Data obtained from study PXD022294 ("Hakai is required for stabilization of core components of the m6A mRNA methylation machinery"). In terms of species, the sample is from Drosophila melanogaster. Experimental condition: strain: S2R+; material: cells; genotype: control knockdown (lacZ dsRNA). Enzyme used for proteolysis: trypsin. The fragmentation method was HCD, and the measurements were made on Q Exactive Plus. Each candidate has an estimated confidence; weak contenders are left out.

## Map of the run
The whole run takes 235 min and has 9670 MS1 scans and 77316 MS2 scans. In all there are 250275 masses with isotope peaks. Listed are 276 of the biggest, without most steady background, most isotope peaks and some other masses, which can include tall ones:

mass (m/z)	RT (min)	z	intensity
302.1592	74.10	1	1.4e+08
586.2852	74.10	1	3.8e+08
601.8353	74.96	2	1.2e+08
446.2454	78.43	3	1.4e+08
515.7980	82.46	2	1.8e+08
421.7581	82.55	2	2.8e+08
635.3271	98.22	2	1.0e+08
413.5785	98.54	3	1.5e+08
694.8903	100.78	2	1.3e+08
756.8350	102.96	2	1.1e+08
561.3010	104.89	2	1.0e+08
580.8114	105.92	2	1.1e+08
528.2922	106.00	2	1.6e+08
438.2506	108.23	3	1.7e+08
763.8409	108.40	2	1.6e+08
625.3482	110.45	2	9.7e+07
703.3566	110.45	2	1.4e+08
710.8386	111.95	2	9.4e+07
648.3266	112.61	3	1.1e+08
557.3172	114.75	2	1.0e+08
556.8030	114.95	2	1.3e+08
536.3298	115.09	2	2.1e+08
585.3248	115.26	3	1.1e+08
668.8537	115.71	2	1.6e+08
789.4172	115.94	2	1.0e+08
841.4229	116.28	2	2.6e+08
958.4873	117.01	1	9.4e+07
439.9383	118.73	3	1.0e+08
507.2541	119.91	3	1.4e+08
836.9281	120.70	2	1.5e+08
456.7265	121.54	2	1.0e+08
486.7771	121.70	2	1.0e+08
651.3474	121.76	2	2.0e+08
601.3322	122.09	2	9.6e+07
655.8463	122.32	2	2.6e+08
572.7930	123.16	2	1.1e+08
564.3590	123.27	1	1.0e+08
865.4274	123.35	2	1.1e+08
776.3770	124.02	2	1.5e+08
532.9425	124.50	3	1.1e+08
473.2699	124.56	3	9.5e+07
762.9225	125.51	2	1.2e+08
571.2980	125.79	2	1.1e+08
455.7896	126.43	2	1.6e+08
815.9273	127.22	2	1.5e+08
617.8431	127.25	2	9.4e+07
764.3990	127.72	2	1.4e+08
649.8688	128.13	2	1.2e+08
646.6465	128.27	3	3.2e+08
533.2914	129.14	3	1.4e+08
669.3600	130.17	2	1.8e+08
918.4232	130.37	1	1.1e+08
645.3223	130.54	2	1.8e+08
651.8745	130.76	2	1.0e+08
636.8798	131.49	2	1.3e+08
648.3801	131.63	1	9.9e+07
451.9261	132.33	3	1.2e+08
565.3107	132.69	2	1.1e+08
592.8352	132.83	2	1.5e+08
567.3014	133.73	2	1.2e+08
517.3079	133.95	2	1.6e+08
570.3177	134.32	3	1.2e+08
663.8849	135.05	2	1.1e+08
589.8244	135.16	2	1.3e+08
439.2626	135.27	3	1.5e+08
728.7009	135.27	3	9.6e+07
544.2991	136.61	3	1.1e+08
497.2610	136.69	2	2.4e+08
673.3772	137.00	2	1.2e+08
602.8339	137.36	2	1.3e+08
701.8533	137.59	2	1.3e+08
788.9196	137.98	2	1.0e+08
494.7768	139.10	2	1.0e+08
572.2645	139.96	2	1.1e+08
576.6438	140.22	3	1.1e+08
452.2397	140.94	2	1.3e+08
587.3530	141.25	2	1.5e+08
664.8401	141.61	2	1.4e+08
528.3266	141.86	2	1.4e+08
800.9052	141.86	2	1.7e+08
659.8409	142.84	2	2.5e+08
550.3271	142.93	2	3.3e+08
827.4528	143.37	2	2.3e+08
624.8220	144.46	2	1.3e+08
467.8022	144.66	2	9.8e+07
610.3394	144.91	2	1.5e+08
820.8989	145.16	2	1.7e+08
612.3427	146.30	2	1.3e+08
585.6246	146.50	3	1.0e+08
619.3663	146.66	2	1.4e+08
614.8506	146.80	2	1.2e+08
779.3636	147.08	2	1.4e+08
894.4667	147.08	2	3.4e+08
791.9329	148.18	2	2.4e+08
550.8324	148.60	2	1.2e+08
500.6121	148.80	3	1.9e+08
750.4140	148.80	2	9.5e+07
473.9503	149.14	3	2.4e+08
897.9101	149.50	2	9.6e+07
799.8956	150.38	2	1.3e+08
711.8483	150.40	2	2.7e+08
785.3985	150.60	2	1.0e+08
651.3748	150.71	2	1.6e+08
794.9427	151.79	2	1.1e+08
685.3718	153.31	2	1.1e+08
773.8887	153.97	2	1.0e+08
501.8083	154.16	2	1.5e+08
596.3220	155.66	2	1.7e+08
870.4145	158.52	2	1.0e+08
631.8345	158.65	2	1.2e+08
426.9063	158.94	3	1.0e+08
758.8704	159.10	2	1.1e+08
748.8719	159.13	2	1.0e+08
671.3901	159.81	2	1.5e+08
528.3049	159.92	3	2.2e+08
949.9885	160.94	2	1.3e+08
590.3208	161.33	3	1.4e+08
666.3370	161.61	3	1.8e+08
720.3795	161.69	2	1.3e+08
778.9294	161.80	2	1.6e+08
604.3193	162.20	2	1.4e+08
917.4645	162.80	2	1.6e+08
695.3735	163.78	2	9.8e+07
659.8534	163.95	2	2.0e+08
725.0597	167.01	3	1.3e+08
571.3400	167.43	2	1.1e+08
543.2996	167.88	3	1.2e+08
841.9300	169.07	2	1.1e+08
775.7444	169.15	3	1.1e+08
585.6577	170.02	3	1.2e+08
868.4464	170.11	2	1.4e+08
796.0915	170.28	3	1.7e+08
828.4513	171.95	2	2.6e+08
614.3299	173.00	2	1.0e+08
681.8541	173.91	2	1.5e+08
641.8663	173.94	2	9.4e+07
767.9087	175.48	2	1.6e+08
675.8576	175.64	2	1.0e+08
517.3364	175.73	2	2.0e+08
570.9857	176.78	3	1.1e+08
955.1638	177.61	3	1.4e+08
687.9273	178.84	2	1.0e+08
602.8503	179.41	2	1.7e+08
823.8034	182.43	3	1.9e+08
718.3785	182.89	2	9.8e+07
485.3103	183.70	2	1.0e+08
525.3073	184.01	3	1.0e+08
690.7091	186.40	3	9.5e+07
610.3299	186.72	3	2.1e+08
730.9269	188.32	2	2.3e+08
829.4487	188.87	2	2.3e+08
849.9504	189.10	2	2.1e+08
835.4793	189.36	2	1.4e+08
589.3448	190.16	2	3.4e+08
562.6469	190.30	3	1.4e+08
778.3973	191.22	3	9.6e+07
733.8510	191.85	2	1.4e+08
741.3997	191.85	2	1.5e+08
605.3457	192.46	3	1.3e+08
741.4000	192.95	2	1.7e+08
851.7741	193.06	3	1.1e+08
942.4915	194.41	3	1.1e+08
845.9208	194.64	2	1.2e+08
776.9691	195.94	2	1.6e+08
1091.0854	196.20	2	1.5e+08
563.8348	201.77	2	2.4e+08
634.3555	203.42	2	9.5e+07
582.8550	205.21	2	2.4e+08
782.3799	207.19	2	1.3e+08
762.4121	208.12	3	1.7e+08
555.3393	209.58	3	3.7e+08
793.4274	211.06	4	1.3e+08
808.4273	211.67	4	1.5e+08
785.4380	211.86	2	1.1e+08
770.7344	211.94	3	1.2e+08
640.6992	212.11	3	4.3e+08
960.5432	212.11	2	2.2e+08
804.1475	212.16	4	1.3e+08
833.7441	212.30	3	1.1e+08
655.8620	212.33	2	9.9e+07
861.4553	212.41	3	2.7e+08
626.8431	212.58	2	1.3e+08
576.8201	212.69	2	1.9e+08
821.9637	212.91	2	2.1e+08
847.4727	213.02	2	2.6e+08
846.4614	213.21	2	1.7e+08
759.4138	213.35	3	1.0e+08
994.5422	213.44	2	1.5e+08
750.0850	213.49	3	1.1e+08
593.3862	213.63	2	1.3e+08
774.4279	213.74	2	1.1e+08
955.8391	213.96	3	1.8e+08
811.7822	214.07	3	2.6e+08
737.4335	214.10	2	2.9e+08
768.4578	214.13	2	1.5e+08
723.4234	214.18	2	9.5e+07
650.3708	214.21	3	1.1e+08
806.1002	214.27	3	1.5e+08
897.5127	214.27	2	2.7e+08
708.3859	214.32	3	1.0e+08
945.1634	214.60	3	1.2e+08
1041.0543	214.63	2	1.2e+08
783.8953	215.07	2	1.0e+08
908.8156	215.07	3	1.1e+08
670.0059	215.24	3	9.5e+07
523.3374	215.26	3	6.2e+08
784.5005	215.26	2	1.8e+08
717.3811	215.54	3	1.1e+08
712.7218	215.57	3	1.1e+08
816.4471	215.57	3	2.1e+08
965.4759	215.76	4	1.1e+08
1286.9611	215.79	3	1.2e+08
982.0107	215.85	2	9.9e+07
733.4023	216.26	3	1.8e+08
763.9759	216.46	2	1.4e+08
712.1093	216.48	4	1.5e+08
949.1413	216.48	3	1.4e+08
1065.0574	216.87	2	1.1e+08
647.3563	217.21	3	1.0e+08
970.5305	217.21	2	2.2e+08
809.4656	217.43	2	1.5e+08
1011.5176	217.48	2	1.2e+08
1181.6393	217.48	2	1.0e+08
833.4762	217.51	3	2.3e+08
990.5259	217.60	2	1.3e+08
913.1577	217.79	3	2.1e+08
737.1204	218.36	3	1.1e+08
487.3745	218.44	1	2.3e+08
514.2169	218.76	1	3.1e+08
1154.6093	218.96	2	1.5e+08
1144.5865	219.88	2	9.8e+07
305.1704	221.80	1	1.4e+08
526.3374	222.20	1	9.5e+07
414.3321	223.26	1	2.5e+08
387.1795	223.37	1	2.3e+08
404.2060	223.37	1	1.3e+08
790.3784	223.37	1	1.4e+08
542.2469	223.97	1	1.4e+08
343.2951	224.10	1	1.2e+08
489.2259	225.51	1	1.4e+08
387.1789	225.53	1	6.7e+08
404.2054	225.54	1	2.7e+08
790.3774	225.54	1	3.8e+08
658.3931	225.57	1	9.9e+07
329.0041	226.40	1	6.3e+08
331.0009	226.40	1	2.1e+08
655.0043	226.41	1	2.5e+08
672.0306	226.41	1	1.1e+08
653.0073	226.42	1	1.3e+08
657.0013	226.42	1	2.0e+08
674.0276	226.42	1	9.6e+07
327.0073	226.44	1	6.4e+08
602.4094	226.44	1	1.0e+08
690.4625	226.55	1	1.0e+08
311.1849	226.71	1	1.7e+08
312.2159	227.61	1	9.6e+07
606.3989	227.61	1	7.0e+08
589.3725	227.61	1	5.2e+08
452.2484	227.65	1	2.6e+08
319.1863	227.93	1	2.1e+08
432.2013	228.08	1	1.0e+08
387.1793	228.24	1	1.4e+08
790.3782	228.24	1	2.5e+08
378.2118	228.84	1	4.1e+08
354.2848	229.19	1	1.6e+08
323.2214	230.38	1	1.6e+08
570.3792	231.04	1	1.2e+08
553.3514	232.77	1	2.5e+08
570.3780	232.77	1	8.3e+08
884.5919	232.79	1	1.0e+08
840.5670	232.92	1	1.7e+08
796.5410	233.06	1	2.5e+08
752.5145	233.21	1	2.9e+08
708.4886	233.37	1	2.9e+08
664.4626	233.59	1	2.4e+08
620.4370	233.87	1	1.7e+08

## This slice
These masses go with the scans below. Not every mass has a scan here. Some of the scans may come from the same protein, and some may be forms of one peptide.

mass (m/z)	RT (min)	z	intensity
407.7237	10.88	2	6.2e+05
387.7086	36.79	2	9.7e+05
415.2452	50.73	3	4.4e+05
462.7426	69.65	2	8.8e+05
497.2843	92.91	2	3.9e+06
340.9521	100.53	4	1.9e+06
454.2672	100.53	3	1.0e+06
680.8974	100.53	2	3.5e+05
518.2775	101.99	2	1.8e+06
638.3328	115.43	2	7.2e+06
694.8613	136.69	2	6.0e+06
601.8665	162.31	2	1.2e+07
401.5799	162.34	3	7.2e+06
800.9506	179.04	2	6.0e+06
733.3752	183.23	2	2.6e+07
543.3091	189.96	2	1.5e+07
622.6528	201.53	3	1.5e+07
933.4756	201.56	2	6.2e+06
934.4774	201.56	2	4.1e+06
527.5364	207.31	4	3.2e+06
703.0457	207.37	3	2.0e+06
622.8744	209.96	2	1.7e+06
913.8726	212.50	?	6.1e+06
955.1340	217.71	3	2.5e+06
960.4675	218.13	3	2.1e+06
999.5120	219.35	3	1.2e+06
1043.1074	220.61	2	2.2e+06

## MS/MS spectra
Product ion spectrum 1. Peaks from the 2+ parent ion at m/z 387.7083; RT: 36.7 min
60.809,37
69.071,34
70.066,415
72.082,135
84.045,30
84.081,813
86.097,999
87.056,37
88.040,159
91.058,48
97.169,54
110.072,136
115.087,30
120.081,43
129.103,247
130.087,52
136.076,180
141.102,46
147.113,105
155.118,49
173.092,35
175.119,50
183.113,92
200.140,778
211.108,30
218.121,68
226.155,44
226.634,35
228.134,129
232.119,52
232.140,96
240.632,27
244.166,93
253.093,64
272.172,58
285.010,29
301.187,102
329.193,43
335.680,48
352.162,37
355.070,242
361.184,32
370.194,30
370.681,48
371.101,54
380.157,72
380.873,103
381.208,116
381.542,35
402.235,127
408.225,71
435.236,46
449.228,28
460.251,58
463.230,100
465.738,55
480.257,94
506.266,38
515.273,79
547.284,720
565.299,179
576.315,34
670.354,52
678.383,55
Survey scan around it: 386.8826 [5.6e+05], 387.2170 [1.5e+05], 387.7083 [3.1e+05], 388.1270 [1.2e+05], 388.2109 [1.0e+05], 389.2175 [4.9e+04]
Fragment ions: y1 175.119, y2 232.140, y3 361.184, y4 460.251, y5 547.284, b2 228.134, b2-NH3 211.108, a1 87.056, a2 200.140, imm V 72.082, imm E-H2O 84.045, imm L/I 86.097
Candidate: NISVEGR 80% or something unlisted 20%
Probable co-eluting peptide: KVDHIYTGPK/3 at m/z 386.55, with y1 147.113, y2 244.166, y3 301.187, y4 402.235, b4 480.257, y5 565.299, y6 678.383

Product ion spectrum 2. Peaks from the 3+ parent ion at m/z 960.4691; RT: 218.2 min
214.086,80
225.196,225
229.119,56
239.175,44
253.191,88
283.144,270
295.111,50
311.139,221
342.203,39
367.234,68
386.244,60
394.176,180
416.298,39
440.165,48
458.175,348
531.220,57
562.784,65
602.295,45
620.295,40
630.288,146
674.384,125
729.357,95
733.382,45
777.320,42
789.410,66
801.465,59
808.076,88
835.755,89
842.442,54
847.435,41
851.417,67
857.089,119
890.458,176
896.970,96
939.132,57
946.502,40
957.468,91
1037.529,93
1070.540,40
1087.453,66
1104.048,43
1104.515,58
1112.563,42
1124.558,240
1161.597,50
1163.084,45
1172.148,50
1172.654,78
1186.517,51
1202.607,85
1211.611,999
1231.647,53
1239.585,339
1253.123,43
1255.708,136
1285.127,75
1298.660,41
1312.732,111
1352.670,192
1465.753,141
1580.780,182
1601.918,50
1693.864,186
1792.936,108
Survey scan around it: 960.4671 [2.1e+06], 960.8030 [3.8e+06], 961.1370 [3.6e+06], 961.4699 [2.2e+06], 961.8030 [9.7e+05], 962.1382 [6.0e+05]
Fragment ions: y3 416.298, y5 674.384, y6 789.410, y7 890.458, y8 1037.529, y9 1124.558, y9^2 562.784, y10 1239.585, y10^2 620.295, y11 1352.670, y12 1465.753, y12^2 733.382, y13 1580.780, y14 1693.864, y14^2 847.435, y15 1792.936, y15^2 896.970, y16^2 946.502, y18^2 1112.563, y19^2 1163.084, y20^2 1211.611, y20^3 808.076, y21^2 1285.127, y21^3 857.089, b2 311.139, b3 458.175, b8 1087.453, b9 1186.517, y18-NH3^2 1104.048, y20-H2O^2 1202.607, y21-CH4SO^2 1253.123, b3-CH4SO 394.176, b3-H2O 440.165, a2 283.144, precursor-CH4SO^3 939.132, internal-LD 229.119, internal-FM[+15.9949] 295.111, internal-LDL 342.203, internal-PTW[+31.9898]N 531.220, internal-PTW[+31.9898]NV 630.288, internal-PTW[+31.9898]NVV 729.357
Candidate: YFM[+15.9949]PTW[+31.9898]NVVLDLLDSFTDEELKR 85% or something unlisted 15%

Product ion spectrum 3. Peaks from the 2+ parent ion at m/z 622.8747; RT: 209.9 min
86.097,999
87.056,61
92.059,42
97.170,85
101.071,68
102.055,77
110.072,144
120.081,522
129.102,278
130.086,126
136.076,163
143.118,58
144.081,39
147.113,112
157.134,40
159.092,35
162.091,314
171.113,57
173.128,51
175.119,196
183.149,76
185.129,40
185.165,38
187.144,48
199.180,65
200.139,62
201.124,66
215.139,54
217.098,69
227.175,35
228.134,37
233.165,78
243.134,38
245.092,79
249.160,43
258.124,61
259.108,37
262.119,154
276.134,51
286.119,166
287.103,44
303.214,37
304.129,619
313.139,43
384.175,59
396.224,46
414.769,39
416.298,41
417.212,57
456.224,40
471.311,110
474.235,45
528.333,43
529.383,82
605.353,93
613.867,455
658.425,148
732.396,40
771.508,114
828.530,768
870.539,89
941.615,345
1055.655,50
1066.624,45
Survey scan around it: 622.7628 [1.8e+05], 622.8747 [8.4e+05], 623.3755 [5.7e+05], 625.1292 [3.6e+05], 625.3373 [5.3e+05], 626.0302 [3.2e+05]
Fragment ions: y1 175.119, y2 303.214, y3 416.298, y4 529.383, y5 658.425, y6 771.508, y7 828.530, y7^2 414.769, y8 941.615, y8^2 471.311, y9 1055.655, y9^2 528.333, b2 304.129, b3 417.212, b4 474.235, b2-H2O 286.119, b2-NH3 287.103, b4-H2O 456.224, a1 162.091, a2 276.134, precursor-H2O^2 613.867, internal-IG-CO 143.118, internal-IG 171.113, internal-LL-CO 199.180, internal-NI-CO 200.139, internal-LE-CO 215.139, internal-LL 227.175, internal-NI 228.134, internal-LE 243.134, imm L/I 86.097, imm N 87.056, imm E 102.055, imm F 120.081
Candidate: [+42.0106]-FNIGLELLKR 75% or something unlisted 25%

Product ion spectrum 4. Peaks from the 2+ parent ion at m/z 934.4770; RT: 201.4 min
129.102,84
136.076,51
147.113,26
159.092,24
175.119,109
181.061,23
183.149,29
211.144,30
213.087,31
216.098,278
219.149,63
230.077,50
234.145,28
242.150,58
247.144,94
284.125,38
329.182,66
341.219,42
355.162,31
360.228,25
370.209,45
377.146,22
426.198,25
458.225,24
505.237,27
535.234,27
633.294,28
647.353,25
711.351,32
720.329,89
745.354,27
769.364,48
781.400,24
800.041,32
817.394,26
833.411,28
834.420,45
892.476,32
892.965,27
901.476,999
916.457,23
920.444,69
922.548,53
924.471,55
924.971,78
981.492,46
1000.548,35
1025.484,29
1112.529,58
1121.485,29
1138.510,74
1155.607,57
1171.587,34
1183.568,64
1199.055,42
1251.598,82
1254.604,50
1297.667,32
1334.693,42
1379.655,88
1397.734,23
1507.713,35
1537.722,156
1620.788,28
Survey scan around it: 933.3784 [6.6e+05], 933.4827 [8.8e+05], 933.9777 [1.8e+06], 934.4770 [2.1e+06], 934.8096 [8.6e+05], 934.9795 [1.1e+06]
Fragment ions: y1 175.119, y5 711.351, b10 1155.607, b12 1397.734, y5-CH4SO 647.353, y13-H2O^2 817.394, precursor-CH4SO^2 901.476, precursor-H2O^2 924.471, precursor-NH3^2 924.971
Candidate: LTGQEELIRDLEM[+15.9949]FR at M+2 35% or something unlisted 65%

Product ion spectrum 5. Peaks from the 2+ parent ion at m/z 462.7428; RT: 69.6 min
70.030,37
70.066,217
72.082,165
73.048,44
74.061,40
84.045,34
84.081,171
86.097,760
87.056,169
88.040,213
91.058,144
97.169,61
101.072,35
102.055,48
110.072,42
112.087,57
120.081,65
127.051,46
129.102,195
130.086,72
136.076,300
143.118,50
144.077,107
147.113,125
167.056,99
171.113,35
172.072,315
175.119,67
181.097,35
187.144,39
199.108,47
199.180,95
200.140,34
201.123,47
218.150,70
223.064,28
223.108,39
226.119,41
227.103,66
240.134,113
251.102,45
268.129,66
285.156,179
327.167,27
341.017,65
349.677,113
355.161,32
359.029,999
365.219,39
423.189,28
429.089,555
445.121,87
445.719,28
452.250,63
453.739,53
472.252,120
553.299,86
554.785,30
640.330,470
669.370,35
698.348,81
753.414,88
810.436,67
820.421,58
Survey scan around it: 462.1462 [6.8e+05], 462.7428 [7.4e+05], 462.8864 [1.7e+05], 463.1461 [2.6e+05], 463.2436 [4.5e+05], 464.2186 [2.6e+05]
Fragment ions: y1 147.113, y2 218.150, y3 365.219, y4 452.250, y5 553.299, y6 640.330, y7 753.414, y8 810.436, b2 172.072, b3 285.156, y1-H2O 129.102, y1-NH3 130.086, y2-H2O 200.140, y2-NH3 201.123, b3-NH3 268.129, b4-NH3 355.161, a1 87.056, a2 144.077, precursor-H2O^2 453.739, internal-STSF 423.189, imm T 74.061, imm K-NH3 84.081, imm L/I 86.097, imm F 120.081
Candidate: NGLSTSFAK 99%

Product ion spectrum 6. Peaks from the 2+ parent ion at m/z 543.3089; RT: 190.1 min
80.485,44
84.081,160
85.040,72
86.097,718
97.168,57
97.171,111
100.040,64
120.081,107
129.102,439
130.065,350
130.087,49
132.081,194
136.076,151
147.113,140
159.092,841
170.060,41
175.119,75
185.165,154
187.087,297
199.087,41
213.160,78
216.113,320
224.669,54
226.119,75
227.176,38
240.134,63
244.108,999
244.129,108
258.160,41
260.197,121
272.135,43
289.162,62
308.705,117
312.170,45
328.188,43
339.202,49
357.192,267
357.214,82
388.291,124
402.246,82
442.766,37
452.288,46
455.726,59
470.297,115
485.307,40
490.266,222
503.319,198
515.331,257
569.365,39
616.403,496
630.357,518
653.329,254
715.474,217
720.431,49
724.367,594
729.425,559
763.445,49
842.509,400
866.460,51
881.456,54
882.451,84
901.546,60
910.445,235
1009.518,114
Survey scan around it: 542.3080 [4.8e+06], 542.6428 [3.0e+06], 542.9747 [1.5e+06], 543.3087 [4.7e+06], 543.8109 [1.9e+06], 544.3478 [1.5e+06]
Fragment ions: y1 175.119, y2 289.162, y3 402.246, y4 515.331, y5 630.357, y6 729.425, y7 842.509, b2 244.108, b3 357.192, y2-NH3 272.135, a2 216.113, internal-LV-CO 185.165, internal-LV 213.160, internal-LI 227.176, internal-LVD 328.188, imm L/I 86.097, imm W 159.092
Candidate: GWLVDLINR 99%

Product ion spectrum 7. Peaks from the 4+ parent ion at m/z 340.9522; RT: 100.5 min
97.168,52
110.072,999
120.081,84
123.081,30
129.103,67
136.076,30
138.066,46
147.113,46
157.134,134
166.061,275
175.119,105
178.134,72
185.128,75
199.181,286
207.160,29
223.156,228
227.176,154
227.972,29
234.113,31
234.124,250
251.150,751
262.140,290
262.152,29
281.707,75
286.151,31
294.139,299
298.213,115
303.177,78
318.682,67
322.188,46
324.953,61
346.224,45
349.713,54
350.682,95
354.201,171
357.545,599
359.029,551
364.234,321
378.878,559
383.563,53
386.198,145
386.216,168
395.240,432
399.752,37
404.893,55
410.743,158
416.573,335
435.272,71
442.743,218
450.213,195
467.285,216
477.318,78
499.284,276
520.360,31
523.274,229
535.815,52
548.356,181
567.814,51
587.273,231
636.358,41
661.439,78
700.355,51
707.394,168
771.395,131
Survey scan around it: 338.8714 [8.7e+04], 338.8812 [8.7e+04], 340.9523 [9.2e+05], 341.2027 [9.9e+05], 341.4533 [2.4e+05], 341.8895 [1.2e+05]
Fragment ions: y1 175.119, y2 303.177, y3 450.213, y4 587.273, y4^2 294.139, y5 700.355, y5^2 350.682, y5^3 234.124, y6 771.395, y6^2 386.198, y7^2 442.743, y8^2 499.284, y9^2 567.814, y9^3 378.878, y10^3 416.573, b2 227.176, b3 364.234, b4 477.318, b6 661.439, y2-NH3 286.151, y3-CH4SO 386.216, y4-CH4SO 523.274, y4-CH4SO^2 262.140, y5-CH4SO 636.358, y5-CH4SO^2 318.682, y6-CH4SO 707.394, y6-CH4SO^2 354.201, y7-CH4SO^2 410.743, y8-CH4SO^2 467.285, y9-CH4SO^2 535.815, b3-H2O 346.224, a2 199.181, precursor-CH4SO^4 324.953, internal-IA-CO 157.134, internal-IA 185.128, internal-LH-CO 223.156, internal-LH 251.150, internal-LIA 298.213, internal-AIH 322.188, internal-HLIA 435.272, imm H 110.072
Candidate: LLHLIAIHM[+15.9949]QR 99%

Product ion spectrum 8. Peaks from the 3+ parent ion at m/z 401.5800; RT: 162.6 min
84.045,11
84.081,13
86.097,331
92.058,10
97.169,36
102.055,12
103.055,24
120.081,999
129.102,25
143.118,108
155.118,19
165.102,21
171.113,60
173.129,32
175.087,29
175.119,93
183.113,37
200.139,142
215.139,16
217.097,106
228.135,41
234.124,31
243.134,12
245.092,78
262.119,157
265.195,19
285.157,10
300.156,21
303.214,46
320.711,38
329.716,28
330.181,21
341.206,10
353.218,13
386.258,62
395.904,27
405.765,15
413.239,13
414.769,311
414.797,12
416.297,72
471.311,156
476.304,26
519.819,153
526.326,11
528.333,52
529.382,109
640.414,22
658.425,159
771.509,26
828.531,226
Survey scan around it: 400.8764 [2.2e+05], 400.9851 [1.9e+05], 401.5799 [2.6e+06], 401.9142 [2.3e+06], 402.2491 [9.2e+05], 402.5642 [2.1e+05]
Fragment ions: y1 175.119, y2 303.214, y3 416.297, y4 529.382, y4^2 265.195, y5 658.425, y5^2 329.716, y6 771.509, y6^2 386.258, y7 828.531, y7^2 414.769, y8^2 471.311, y9^2 528.333, b2 262.119, y3-NH3^2 200.139, y5-H2O 640.414, y5-H2O^2 320.711, y7-H2O^2 405.765, y9-NH3^2 519.819, b2-NH3 245.092, a2 234.124, precursor-NH3^3 395.904, internal-IG-CO 143.118, internal-IG 171.113, internal-LE-CO 215.139, internal-NI 228.135, internal-LE 243.134, internal-NIG 285.157, internal-GLE 300.156, internal-IGLE 413.239, imm E-H2O 84.045, imm K-NH3 84.081, imm L/I 86.097, imm E 102.055, imm F 120.081
Candidate: FNIGLELLKR 99%

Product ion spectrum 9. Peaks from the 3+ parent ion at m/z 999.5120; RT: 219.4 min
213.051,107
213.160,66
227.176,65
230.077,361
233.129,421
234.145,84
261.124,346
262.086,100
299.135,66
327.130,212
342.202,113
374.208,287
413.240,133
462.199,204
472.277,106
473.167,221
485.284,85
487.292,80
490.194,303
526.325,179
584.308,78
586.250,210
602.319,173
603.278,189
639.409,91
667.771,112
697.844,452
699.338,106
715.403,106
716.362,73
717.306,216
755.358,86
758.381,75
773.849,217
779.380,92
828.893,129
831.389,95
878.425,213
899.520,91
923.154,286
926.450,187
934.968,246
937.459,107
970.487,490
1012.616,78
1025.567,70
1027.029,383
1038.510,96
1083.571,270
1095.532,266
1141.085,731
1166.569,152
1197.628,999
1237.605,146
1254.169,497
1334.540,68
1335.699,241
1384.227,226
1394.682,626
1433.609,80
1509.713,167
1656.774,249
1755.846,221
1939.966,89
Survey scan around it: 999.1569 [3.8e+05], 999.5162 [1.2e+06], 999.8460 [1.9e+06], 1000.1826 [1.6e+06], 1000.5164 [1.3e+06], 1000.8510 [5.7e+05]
Fragment ions: y7 779.380, y8 926.450, y12 1394.682, y12^2 697.844, y13 1509.713, y13^2 755.358, y14 1656.774, y14^2 828.893, y15 1755.846, y15^2 878.425, y16^2 934.968, y17 1939.966, y17^2 970.487, y18^2 1027.029, y19^2 1083.571, y20^2 1141.085, y21^2 1197.628, y22^2 1254.169, y23^2 1335.699, y24^2 1384.227, y24^3 923.154, b2 230.077, b3 327.130, b4 490.194, b5 603.278, b6 716.362, b7 831.389, b2-NH3 213.051, b4-NH3 473.167, b5-NH3 586.250, b6-NH3 699.338, a3 299.135, a4 462.199, internal-IV 213.160, internal-LL 227.176, internal-PY-CO 233.129, internal-PY 261.124, internal-LLD 342.202, internal-PYL 374.208, internal-DLLA 413.240, internal-PYLL 487.292, internal-PYLLD 602.319, internal-PYLLDL 715.403
Candidate: DNPYLLDLLAIVFDPENKFNTFNAGR 99%

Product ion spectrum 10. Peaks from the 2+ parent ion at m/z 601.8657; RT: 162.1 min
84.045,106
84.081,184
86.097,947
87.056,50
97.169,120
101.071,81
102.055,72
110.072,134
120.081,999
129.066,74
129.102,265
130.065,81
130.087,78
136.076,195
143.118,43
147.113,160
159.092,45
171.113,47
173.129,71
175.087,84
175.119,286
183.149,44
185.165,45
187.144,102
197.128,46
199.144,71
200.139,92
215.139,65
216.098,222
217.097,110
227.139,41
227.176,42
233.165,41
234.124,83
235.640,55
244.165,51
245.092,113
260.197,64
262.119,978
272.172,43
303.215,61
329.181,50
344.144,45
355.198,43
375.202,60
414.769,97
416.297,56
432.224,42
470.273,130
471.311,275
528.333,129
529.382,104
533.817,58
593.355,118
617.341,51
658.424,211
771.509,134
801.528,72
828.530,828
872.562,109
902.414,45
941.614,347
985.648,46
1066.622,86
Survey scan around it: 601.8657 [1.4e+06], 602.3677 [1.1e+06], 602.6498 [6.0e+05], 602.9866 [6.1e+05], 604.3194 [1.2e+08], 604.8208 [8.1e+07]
Same neutral mass as scan 8, at another charge and at about the same time. The peaks in common include that scan's y3, y4, y5, y6, y7, y7^2, y8^2 and y9^2.
Fragment ions: y1 175.119, y2 303.215, y3 416.297, y4 529.382, y5 658.424, y6 771.509, y7 828.530, y7^2 414.769, y8 941.614, y8^2 471.311, y9^2 528.333, b2 262.119, b3 375.202, b4 432.224, b2-NH3 245.092, a2 234.124, precursor-NH3^2 593.355, internal-IG-CO 143.118, internal-IG 171.113, internal-LL 227.176, imm E-H2O 84.045, imm K-NH3 84.081, imm L/I 86.097, imm N 87.056, imm E 102.055, imm F 120.081
Candidate: FNIGLELLKR 99%

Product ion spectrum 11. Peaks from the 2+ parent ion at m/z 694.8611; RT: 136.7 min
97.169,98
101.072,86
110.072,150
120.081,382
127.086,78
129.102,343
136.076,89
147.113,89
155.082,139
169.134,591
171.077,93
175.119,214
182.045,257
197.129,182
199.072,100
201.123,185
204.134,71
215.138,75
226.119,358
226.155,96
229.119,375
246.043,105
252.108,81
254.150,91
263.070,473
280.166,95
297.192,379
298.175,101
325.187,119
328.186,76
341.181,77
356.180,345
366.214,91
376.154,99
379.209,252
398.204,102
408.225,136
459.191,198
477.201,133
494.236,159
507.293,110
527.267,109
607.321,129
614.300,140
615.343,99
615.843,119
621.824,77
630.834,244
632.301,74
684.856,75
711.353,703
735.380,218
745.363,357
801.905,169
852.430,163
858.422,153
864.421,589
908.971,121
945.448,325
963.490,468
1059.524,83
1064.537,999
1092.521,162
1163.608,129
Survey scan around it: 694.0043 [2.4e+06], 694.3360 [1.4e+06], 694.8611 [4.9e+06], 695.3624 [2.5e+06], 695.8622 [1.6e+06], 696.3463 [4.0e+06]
Fragment ions: y1 175.119, y3 379.209, y4 494.236, y5 607.321, y6 735.380, y7 864.421, y8 963.490, y9 1064.537, y10 1163.608, y11^2 630.834, b3 226.119, b4 325.187, y11-H2O^2 621.824, b5-H2O 408.225, b6-H2O 507.293, a2 101.072, a4 297.192, internal-GPV 254.150, internal-PVT-H2O 280.166, internal-PVT 298.175, imm F 120.081
Candidate: AGPVTVEQLDFGR 99%

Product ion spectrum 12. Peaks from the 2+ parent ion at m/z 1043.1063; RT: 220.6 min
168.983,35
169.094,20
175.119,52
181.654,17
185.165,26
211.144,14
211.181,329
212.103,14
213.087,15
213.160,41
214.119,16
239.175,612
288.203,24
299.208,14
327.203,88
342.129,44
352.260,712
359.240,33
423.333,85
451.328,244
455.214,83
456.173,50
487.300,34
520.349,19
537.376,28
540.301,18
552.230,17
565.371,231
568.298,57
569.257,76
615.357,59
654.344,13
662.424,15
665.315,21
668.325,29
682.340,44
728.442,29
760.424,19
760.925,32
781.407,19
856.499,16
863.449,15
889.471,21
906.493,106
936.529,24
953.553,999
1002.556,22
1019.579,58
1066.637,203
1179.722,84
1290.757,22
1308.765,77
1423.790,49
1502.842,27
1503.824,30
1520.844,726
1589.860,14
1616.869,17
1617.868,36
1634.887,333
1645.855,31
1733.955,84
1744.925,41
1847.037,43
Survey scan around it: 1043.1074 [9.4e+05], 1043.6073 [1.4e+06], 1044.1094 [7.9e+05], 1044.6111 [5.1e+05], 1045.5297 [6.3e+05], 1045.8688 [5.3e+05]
Fragment ions: -
Candidate: unknown

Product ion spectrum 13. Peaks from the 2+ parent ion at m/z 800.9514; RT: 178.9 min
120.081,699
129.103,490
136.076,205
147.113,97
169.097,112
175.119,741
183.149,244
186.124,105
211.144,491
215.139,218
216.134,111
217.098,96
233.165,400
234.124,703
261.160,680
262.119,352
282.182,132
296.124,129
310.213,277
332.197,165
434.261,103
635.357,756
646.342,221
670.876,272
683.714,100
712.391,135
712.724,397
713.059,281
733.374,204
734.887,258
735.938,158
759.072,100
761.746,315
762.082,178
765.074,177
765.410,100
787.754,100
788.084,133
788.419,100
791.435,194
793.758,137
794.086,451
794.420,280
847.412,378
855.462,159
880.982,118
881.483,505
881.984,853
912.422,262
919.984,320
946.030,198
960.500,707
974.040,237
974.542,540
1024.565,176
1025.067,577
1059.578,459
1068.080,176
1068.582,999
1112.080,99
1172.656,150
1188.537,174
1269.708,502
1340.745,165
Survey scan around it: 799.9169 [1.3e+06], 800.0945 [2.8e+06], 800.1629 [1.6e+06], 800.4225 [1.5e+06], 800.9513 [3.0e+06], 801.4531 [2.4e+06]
Fragment ions: y1 147.113, y4 434.261, y6 646.342, y7 733.374, y8 847.412, y9 960.500, y10 1059.578, y11 1172.656, y12 1269.708, y12^2 635.357, y13 1340.745, y13^2 670.876, b2 261.160, b3 332.197, y1-H2O 129.103, y2-H2O 216.134, a2 233.165, internal-APL 282.182, internal-PLV 310.213, imm F 120.081
Candidate: IFAPLVINSPDLSSK 99%

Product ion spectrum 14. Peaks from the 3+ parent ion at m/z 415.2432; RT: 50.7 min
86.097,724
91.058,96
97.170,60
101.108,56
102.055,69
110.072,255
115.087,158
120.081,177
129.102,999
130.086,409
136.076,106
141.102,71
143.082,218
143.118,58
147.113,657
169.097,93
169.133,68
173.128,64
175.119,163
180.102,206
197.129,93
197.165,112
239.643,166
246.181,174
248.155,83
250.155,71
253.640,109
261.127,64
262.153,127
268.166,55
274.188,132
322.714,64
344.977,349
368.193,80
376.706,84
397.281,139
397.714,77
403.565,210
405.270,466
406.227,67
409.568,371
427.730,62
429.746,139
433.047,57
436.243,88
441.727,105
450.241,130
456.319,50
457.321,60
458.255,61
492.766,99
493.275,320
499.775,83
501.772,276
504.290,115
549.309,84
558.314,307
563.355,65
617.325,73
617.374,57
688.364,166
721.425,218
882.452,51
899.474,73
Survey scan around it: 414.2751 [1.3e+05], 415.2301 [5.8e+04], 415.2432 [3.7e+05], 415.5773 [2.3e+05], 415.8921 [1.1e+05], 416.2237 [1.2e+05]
Fragment ions: y1 147.113, y2 246.181, y3^2 173.128, y5 563.355, y7 721.425, y8^2 429.746, y9^2 458.255, y10^2 501.772, y11^2 558.314, b5^2 262.153, b8^2 376.706, b9 899.474, b9^2 450.241, b10^2 499.775, b11^2 549.309, y1-H2O 129.102, y1-NH3 130.086, y10-H2O^2 492.766, b5-NH3^2 253.640, b8-NH3^2 368.193, b9-NH3 882.452, b9-NH3^2 441.727, a1 101.108, precursor-NH3^3 409.568, imm L/I 86.097, imm H 110.072, imm F 120.081
Candidate: KISGHGTAFVVK 99%

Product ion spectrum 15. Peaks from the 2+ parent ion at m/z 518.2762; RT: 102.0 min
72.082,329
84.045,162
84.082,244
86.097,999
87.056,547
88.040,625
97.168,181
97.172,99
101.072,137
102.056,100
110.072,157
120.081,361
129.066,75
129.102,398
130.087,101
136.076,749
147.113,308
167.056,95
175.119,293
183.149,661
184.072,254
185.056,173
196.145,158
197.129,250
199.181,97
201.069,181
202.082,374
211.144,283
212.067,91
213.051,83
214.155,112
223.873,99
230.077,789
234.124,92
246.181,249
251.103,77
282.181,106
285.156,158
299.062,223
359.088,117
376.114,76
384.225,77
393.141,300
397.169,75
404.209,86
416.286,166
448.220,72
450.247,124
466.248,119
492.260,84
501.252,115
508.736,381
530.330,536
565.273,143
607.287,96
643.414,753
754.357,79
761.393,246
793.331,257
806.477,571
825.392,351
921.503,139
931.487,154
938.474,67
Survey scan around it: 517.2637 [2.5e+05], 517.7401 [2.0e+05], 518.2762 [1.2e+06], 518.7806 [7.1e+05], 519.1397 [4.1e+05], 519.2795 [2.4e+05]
Fragment ions: y1 147.113, y2 246.181, y4 416.286, y5 530.330, y6 643.414, y7 806.477, y8 921.503, b2 230.077, b3 393.141, y1-H2O 129.102, y1-NH3 130.087, b2-H2O 212.067, b2-NH3 213.051, b3-NH3 376.114, a1 87.056, a2 202.082, internal-ING 285.156, internal-NGIV 384.225, internal-YING 448.220, imm V 72.082, imm K-NH3 84.082, imm L/I 86.097, imm D 88.040, imm Y 136.076
Candidate: NDYINGIVK 99%

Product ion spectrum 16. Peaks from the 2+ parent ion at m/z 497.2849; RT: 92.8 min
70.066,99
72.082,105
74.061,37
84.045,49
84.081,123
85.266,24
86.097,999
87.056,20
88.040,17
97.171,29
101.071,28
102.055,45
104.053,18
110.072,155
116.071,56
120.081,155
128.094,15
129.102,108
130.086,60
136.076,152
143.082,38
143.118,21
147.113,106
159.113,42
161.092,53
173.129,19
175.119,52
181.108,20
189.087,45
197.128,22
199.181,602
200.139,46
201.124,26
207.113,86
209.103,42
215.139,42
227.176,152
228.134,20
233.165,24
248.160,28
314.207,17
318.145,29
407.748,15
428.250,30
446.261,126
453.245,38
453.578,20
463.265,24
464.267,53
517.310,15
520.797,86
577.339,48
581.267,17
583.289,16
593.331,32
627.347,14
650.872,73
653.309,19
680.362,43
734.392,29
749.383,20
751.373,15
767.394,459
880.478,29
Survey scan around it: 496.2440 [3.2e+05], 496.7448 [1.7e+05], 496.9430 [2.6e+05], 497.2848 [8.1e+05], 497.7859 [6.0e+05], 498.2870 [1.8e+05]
Fragment ions: y1 147.113, y2 248.160, y4 446.261, y5 593.331, y6 680.362, y7 767.394, y8 880.478, b2 227.176, b3 314.207, y1-H2O 129.102, y1-NH3 130.086, y4-H2O 428.250, y7-H2O 749.383, b6-H2O 627.347, a2 199.181, internal-IS-CO 173.129, internal-IS 201.124, imm P 70.066, imm T 74.061, imm K-NH3 84.081, imm L/I 86.097, imm F 120.081
Candidate: LISSFPTTK 99%

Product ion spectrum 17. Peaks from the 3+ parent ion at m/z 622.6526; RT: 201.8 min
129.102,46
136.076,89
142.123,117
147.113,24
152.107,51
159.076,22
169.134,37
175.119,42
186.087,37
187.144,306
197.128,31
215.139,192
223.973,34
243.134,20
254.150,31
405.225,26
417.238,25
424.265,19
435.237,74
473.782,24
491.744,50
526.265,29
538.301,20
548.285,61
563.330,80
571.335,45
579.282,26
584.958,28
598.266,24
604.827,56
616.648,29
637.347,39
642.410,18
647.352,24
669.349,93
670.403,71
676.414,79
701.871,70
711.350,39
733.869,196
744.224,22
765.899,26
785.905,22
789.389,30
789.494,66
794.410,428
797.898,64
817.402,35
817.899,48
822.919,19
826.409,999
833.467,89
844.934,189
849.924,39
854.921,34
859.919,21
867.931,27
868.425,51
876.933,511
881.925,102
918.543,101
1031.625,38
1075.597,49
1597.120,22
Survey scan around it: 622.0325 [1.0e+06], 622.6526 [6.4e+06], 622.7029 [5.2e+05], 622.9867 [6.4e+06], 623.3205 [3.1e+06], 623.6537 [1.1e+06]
Fragment ions: y1 175.119, y4 598.266, y5 711.350, y7^2 491.744, y8^2 548.285, y9^2 604.827, y10^2 669.349, y11^2 733.869, y12^2 797.898, y13^2 826.409, y14^2 876.933, y14^3 584.958, b2 215.139, y3-CH4SO 405.225, y5-CH4SO 647.352, y10-CH4SO^2 637.347, y11-CH4SO^2 701.871, y12-CH4SO^2 765.899, y12-NH3^2 789.389, y13-CH4SO^2 794.410, y13-H2O^2 817.402, y13-NH3^2 817.899, y14-CH4SO^2 844.934, y14-H2O^2 867.931, y14-NH3^2 868.425, b2-H2O 197.128, b3-H2O 254.150, a2 187.144, precursor-H2O^3 616.648, internal-TG 159.076, internal-GQ 186.087, internal-EL 243.134
Candidate: LTGQEELIRDLEM[+15.9949]FR 99%
Probable co-eluting peptide: RPAVFVYLELLKPYR/3 at m/z 622.03, with b4 424.265, y3 435.237, y4 563.330, b5 571.335, b6 670.403, y5 676.414, y6 789.494, b7 833.467, y7 918.543, y8 1031.625, b9 1075.597

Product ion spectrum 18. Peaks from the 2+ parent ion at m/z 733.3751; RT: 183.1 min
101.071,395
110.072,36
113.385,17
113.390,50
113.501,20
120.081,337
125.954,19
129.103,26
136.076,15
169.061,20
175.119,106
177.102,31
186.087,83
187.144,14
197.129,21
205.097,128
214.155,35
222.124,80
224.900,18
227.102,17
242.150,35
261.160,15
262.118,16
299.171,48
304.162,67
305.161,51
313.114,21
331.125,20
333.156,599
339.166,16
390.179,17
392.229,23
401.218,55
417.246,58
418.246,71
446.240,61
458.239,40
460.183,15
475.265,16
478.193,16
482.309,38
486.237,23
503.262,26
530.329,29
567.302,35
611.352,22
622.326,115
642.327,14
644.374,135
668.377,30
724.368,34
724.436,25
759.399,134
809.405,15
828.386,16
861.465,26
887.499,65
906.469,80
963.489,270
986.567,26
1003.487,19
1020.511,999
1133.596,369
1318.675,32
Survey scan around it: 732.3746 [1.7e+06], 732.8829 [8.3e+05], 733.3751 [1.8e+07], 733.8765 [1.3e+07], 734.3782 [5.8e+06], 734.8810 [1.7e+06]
Fragment ions: y1 175.119, y2 304.162, y3 417.246, y4 530.329, y5 644.374, y6 759.399, y7 906.469, y8 963.489, y9 1020.511, y10 1133.596, y10^2 567.302, y12 1318.675, b2 205.097, b3 333.156, b4 446.240, b5 503.262, y9-NH3 1003.487, y11-H2O^2 622.326, b5-NH3 486.237, a2 177.102, a3 305.161, a4 418.246, a5 475.265, precursor-H2O^2 724.368, internal-GQ 186.087, internal-QL-CO 214.155, internal-QL 242.150, internal-GGF 262.118, internal-GQL 299.171, imm Q 101.071, imm F 120.081
Candidate: FGQLGGFDNLLER 99%

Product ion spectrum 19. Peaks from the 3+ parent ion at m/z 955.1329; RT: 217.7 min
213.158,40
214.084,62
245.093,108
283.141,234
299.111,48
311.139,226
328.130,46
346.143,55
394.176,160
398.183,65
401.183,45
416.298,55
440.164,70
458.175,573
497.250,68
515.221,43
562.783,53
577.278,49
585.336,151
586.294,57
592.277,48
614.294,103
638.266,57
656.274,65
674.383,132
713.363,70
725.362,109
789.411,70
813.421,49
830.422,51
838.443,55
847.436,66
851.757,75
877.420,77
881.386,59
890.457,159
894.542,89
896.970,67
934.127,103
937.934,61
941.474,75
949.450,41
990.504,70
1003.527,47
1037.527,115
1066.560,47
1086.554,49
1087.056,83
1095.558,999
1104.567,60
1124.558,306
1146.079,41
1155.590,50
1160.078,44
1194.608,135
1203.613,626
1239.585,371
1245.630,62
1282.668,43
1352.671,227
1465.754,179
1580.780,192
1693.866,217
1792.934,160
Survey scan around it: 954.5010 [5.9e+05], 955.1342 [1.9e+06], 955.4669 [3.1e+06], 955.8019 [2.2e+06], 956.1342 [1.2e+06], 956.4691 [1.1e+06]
Relative to scan 2, this peptide measures about 16.01 Da lighter. The peaks in common include scan 2's y10, y11, y12, y13, y14, y14^2, y15 and y15^2. Shifted by that mass, divided by the ion's charge: scan 2's y18^2 to 1104.567, y20^2 to 1203.613, y21^3 to 851.757.
Fragment ions: y3 416.298, y5 674.383, y6 789.411, y7 890.457, y8 1037.527, y9 1124.558, y9^2 562.783, y10 1239.585, y11 1352.671, y12 1465.754, y13 1580.780, y14 1693.866, y14^2 847.436, y15 1792.934, y15^2 896.970, y17^2 1003.527, y18^2 1104.567, y20^2 1203.613, y21^3 851.757, b2 311.139, b3 458.175, b5 656.274, y18-H2O^2 1095.558, y19-H2O^2 1146.079, y20-H2O^2 1194.608, b3-CH4SO 394.176, b3-H2O 440.164, b5-CH4SO 592.277, b5-H2O 638.266, a2 283.141, precursor-NH3^3 949.450, internal-VL 213.158, internal-M[+15.9949]PT-H2O 328.130, internal-M[+15.9949]PT 346.143, internal-PTW[+15.9949] 401.183, internal-PTW[+15.9949]NV 614.294, internal-PTW[+15.9949]NVV 713.363
Candidate: YFM[+15.9949]PTW[+15.9949]NVVLDLLDSFTDEELKR 90%

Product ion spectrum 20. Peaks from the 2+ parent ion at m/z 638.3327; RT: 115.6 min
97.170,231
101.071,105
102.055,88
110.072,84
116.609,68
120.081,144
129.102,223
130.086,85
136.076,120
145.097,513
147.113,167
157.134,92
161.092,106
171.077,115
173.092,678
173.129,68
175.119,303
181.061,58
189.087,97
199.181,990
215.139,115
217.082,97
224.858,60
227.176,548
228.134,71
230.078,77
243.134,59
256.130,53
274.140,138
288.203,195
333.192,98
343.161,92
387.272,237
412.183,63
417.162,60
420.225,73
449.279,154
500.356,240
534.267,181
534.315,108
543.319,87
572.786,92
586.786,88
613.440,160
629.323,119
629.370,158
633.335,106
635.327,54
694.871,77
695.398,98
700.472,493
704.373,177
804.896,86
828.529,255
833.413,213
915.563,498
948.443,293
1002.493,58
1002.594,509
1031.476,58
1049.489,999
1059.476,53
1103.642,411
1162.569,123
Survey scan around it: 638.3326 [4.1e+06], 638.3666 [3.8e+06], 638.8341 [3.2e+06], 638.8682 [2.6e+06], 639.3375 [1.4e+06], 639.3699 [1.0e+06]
Fragment ions: y1 147.113, y2 333.192, y3 420.225, y4 534.267, y5 633.335, y6 704.373, y7 833.413, y8 948.443, y9 1049.489, y10 1162.569, b2 227.176, y1-H2O 129.102, y1-NH3 130.086, y9-H2O 1031.476, y10-H2O^2 572.786, a2 199.181, precursor-H2O^2 629.323, internal-TDEA 417.162, imm E 102.055
Candidate: ILTDEAVNSWK 99%
Probable co-eluting peptide: TATSSQSLLVIR/2 at m/z 638.37, with b2 173.092, y1 175.119, b3 274.140, y2 288.203, y3 387.272, y4 500.356, y5 613.440, y6 700.472, y7 828.529, y8 915.563, y9 1002.594, y10 1103.642

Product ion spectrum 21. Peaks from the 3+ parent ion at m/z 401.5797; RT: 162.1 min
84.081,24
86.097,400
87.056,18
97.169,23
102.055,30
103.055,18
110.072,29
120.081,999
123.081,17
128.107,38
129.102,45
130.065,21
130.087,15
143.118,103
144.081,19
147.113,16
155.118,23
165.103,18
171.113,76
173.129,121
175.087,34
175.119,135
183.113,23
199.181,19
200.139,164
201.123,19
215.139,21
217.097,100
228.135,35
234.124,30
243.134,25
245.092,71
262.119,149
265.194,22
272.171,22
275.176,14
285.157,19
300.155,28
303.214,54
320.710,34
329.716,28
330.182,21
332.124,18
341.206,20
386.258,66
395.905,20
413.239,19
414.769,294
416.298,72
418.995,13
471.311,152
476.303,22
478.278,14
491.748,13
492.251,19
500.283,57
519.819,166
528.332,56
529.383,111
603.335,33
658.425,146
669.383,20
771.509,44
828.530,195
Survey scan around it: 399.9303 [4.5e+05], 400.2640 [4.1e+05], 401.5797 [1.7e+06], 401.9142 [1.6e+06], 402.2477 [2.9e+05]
The same neutral mass as scan 10, in a different charge state and at about the same time. Shared peaks include scan 10's y3, y4, y5, y6, y7, y7^2, y8^2 and y9^2.
Fragment ions: y1 175.119, y2 303.214, y3 416.298, y4 529.383, y4^2 265.194, y5 658.425, y5^2 329.716, y6 771.509, y6^2 386.258, y7 828.530, y7^2 414.769, y8^2 471.311, y9^2 528.332, b2 262.119, y3-NH3^2 200.139, y5-H2O^2 320.710, y9-NH3^2 519.819, b2-NH3 245.092, a2 234.124, precursor-NH3^3 395.905, internal-IG-CO 143.118, internal-IG 171.113, internal-LE-CO 215.139, internal-NI 228.135, internal-LE 243.134, internal-NIG 285.157, internal-GLE 300.155, internal-IGLE 413.239, imm K-NH3 84.081, imm L/I 86.097, imm N 87.056, imm E 102.055, imm F 120.081
Candidate: FNIGLELLKR 99%

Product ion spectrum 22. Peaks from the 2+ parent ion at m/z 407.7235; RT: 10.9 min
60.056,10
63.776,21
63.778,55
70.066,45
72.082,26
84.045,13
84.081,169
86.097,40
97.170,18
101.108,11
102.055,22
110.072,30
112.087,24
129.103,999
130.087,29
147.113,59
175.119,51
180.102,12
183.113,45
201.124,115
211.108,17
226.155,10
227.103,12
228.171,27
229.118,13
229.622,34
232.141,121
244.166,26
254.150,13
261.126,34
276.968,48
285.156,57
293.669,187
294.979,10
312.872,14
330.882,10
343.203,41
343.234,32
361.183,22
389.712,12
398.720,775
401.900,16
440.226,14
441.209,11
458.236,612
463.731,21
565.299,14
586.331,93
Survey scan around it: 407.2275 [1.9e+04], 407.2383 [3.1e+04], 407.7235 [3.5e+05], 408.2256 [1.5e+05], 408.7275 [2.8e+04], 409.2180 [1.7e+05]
Fragment ions: y1 175.119, y2 232.141, y3 361.183, y4 458.236, y4^2 229.622, y5 586.331, y5^2 293.669, y6^2 343.203, b2 229.118, y4-H2O 440.226, y4-NH3 441.209, y5-NH3^2 285.156, b2-H2O 211.108, b5-H2O 565.299, a1 102.055, a2 201.124, precursor-H2O^2 398.720, internal-KP 226.155, internal-PE 227.103, internal-VK 228.171, imm P 70.066, imm V 72.082, imm E-H2O 84.045, imm K-NH3 84.081, imm K 101.108, imm R-NH3 112.087
Candidate: EVKPEGR 99%

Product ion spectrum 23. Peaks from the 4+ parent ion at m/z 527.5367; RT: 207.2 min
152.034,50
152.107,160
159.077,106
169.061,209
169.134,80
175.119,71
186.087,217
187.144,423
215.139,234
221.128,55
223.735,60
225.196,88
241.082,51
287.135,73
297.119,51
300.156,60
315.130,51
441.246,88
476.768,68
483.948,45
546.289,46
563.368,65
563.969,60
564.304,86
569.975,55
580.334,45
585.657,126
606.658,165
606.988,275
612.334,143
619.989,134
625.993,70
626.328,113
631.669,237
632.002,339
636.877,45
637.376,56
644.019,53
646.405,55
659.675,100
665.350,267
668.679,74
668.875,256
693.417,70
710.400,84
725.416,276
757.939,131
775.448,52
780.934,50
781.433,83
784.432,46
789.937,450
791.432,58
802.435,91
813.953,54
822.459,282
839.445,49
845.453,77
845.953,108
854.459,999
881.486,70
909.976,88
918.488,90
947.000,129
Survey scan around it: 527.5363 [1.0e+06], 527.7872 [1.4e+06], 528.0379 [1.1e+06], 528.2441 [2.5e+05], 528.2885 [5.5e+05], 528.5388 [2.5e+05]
Compared with scan 17, the neutral mass is about 241.18 Da heavier. The peaks in common include that scan's b2. Shifted by that mass, divided by the ion's charge: that scan's y4 to 839.445 (y6 here), y7^2 to 612.334 (y9^2 here), y8^2 to 668.875 (y10^2 here), y9^2 to 725.416 (y11^2 here), y10^2 to 789.937 (y12^2 here).
Fragment ions: y4 563.368, y5 710.400, y6 839.445, y7^2 476.768, y9^2 612.334, y10^2 668.875, y11^2 725.416, y11^3 483.948, y12^2 789.937, y13^2 854.459, y13^3 569.975, y14^2 918.488, y15^2 947.000, y15^3 631.669, y16^3 665.350, b2 215.139, y5-CH4SO 646.405, y6-CH4SO 775.448, y9-CH4SO^2 580.334, y10-CH4SO^2 636.877, y11-CH4SO^2 693.417, y12-CH4SO^2 757.939, y12-H2O^2 780.934, y13-CH4SO^2 822.459, y13-H2O^2 845.453, y13-NH3^2 845.953, y14-NH3^2 909.976, b11-NH3^2 626.328, a2 187.144, internal-TG 159.077, internal-GQ 186.087, internal-TGQ 287.135, internal-GQE-H2O 297.119, internal-GQE 315.130, y15^3 13C 632.002, y10-CH4SO^2 13C 637.376, y12-H2O^2 13C 781.433
Candidate: LTGQEELIRDLEM[+15.9949]FRLK 99%

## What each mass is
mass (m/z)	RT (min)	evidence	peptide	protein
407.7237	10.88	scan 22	EVKPEGR	faf
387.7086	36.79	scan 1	NISVEGR (uncertain)	faf, if the peptide is right
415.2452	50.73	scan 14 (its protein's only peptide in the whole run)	KISGHGTAFVVK	glo (rests on one peptide)
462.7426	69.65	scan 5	NGLSTSFAK	faf
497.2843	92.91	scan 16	LISSFPTTK	faf
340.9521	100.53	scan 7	LLHLIAIHM[+15.9949]QR	faf
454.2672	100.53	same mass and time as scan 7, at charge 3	LLHLIAIHM[+15.9949]QR	faf
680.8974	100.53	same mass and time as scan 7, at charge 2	LLHLIAIHM[+15.9949]QR	faf
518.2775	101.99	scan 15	NDYINGIVK	faf
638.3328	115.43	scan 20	ILTDEAVNSWK	faf
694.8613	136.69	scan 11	AGPVTVEQLDFGR	Jra
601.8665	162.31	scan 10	FNIGLELLKR	faf
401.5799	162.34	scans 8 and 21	FNIGLELLKR	faf
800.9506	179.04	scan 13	IFAPLVINSPDLSSK	Jra
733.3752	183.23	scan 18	FGQLGGFDNLLER	faf
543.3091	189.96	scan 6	GWLVDLINR	faf
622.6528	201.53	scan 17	LTGQEELIRDLEM[+15.9949]FR	faf
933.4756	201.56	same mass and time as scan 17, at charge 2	LTGQEELIRDLEM[+15.9949]FR	faf
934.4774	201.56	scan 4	LTGQEELIRDLEM[+15.9949]FR at M+2 (only a guess)	faf, if the peptide is right
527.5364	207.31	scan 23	LTGQEELIRDLEM[+15.9949]FRLK	faf
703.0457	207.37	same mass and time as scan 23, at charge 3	LTGQEELIRDLEM[+15.9949]FRLK	faf
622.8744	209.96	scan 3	[+42.0106]-FNIGLELLKR (uncertain)	faf, if the peptide is right
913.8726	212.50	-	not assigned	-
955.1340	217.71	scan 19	YFM[+15.9949]PTW[+15.9949]NVVLDLLDSFTDEELKR	faf
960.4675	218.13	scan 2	YFM[+15.9949]PTW[+31.9898]NVVLDLLDSFTDEELKR	faf
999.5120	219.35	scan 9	DNPYLLDLLAIVFDPENKFNTFNAGR	faf
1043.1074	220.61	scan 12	not assigned	-

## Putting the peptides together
- Scans 2, 5, 6, 7, 8, 9, 10, 15, 16, 17, 18, 19, 20, 21, 22 and 23: 13 peptides of Probable ubiquitin carboxyl-terminal hydrolase FAF (faf, P55824). These scans cover residues 103-111, 162-181, 195-231, 264-295, 347-385 and 394-410 of its 2778 residues. Scans 1, 3 and 4 may belong here too.
- Scans 11 and 13: 2 peptides of Transcription factor Jra (Jra, P18289). These scans cover residues 74-88 and 118-130 of its 289 residues.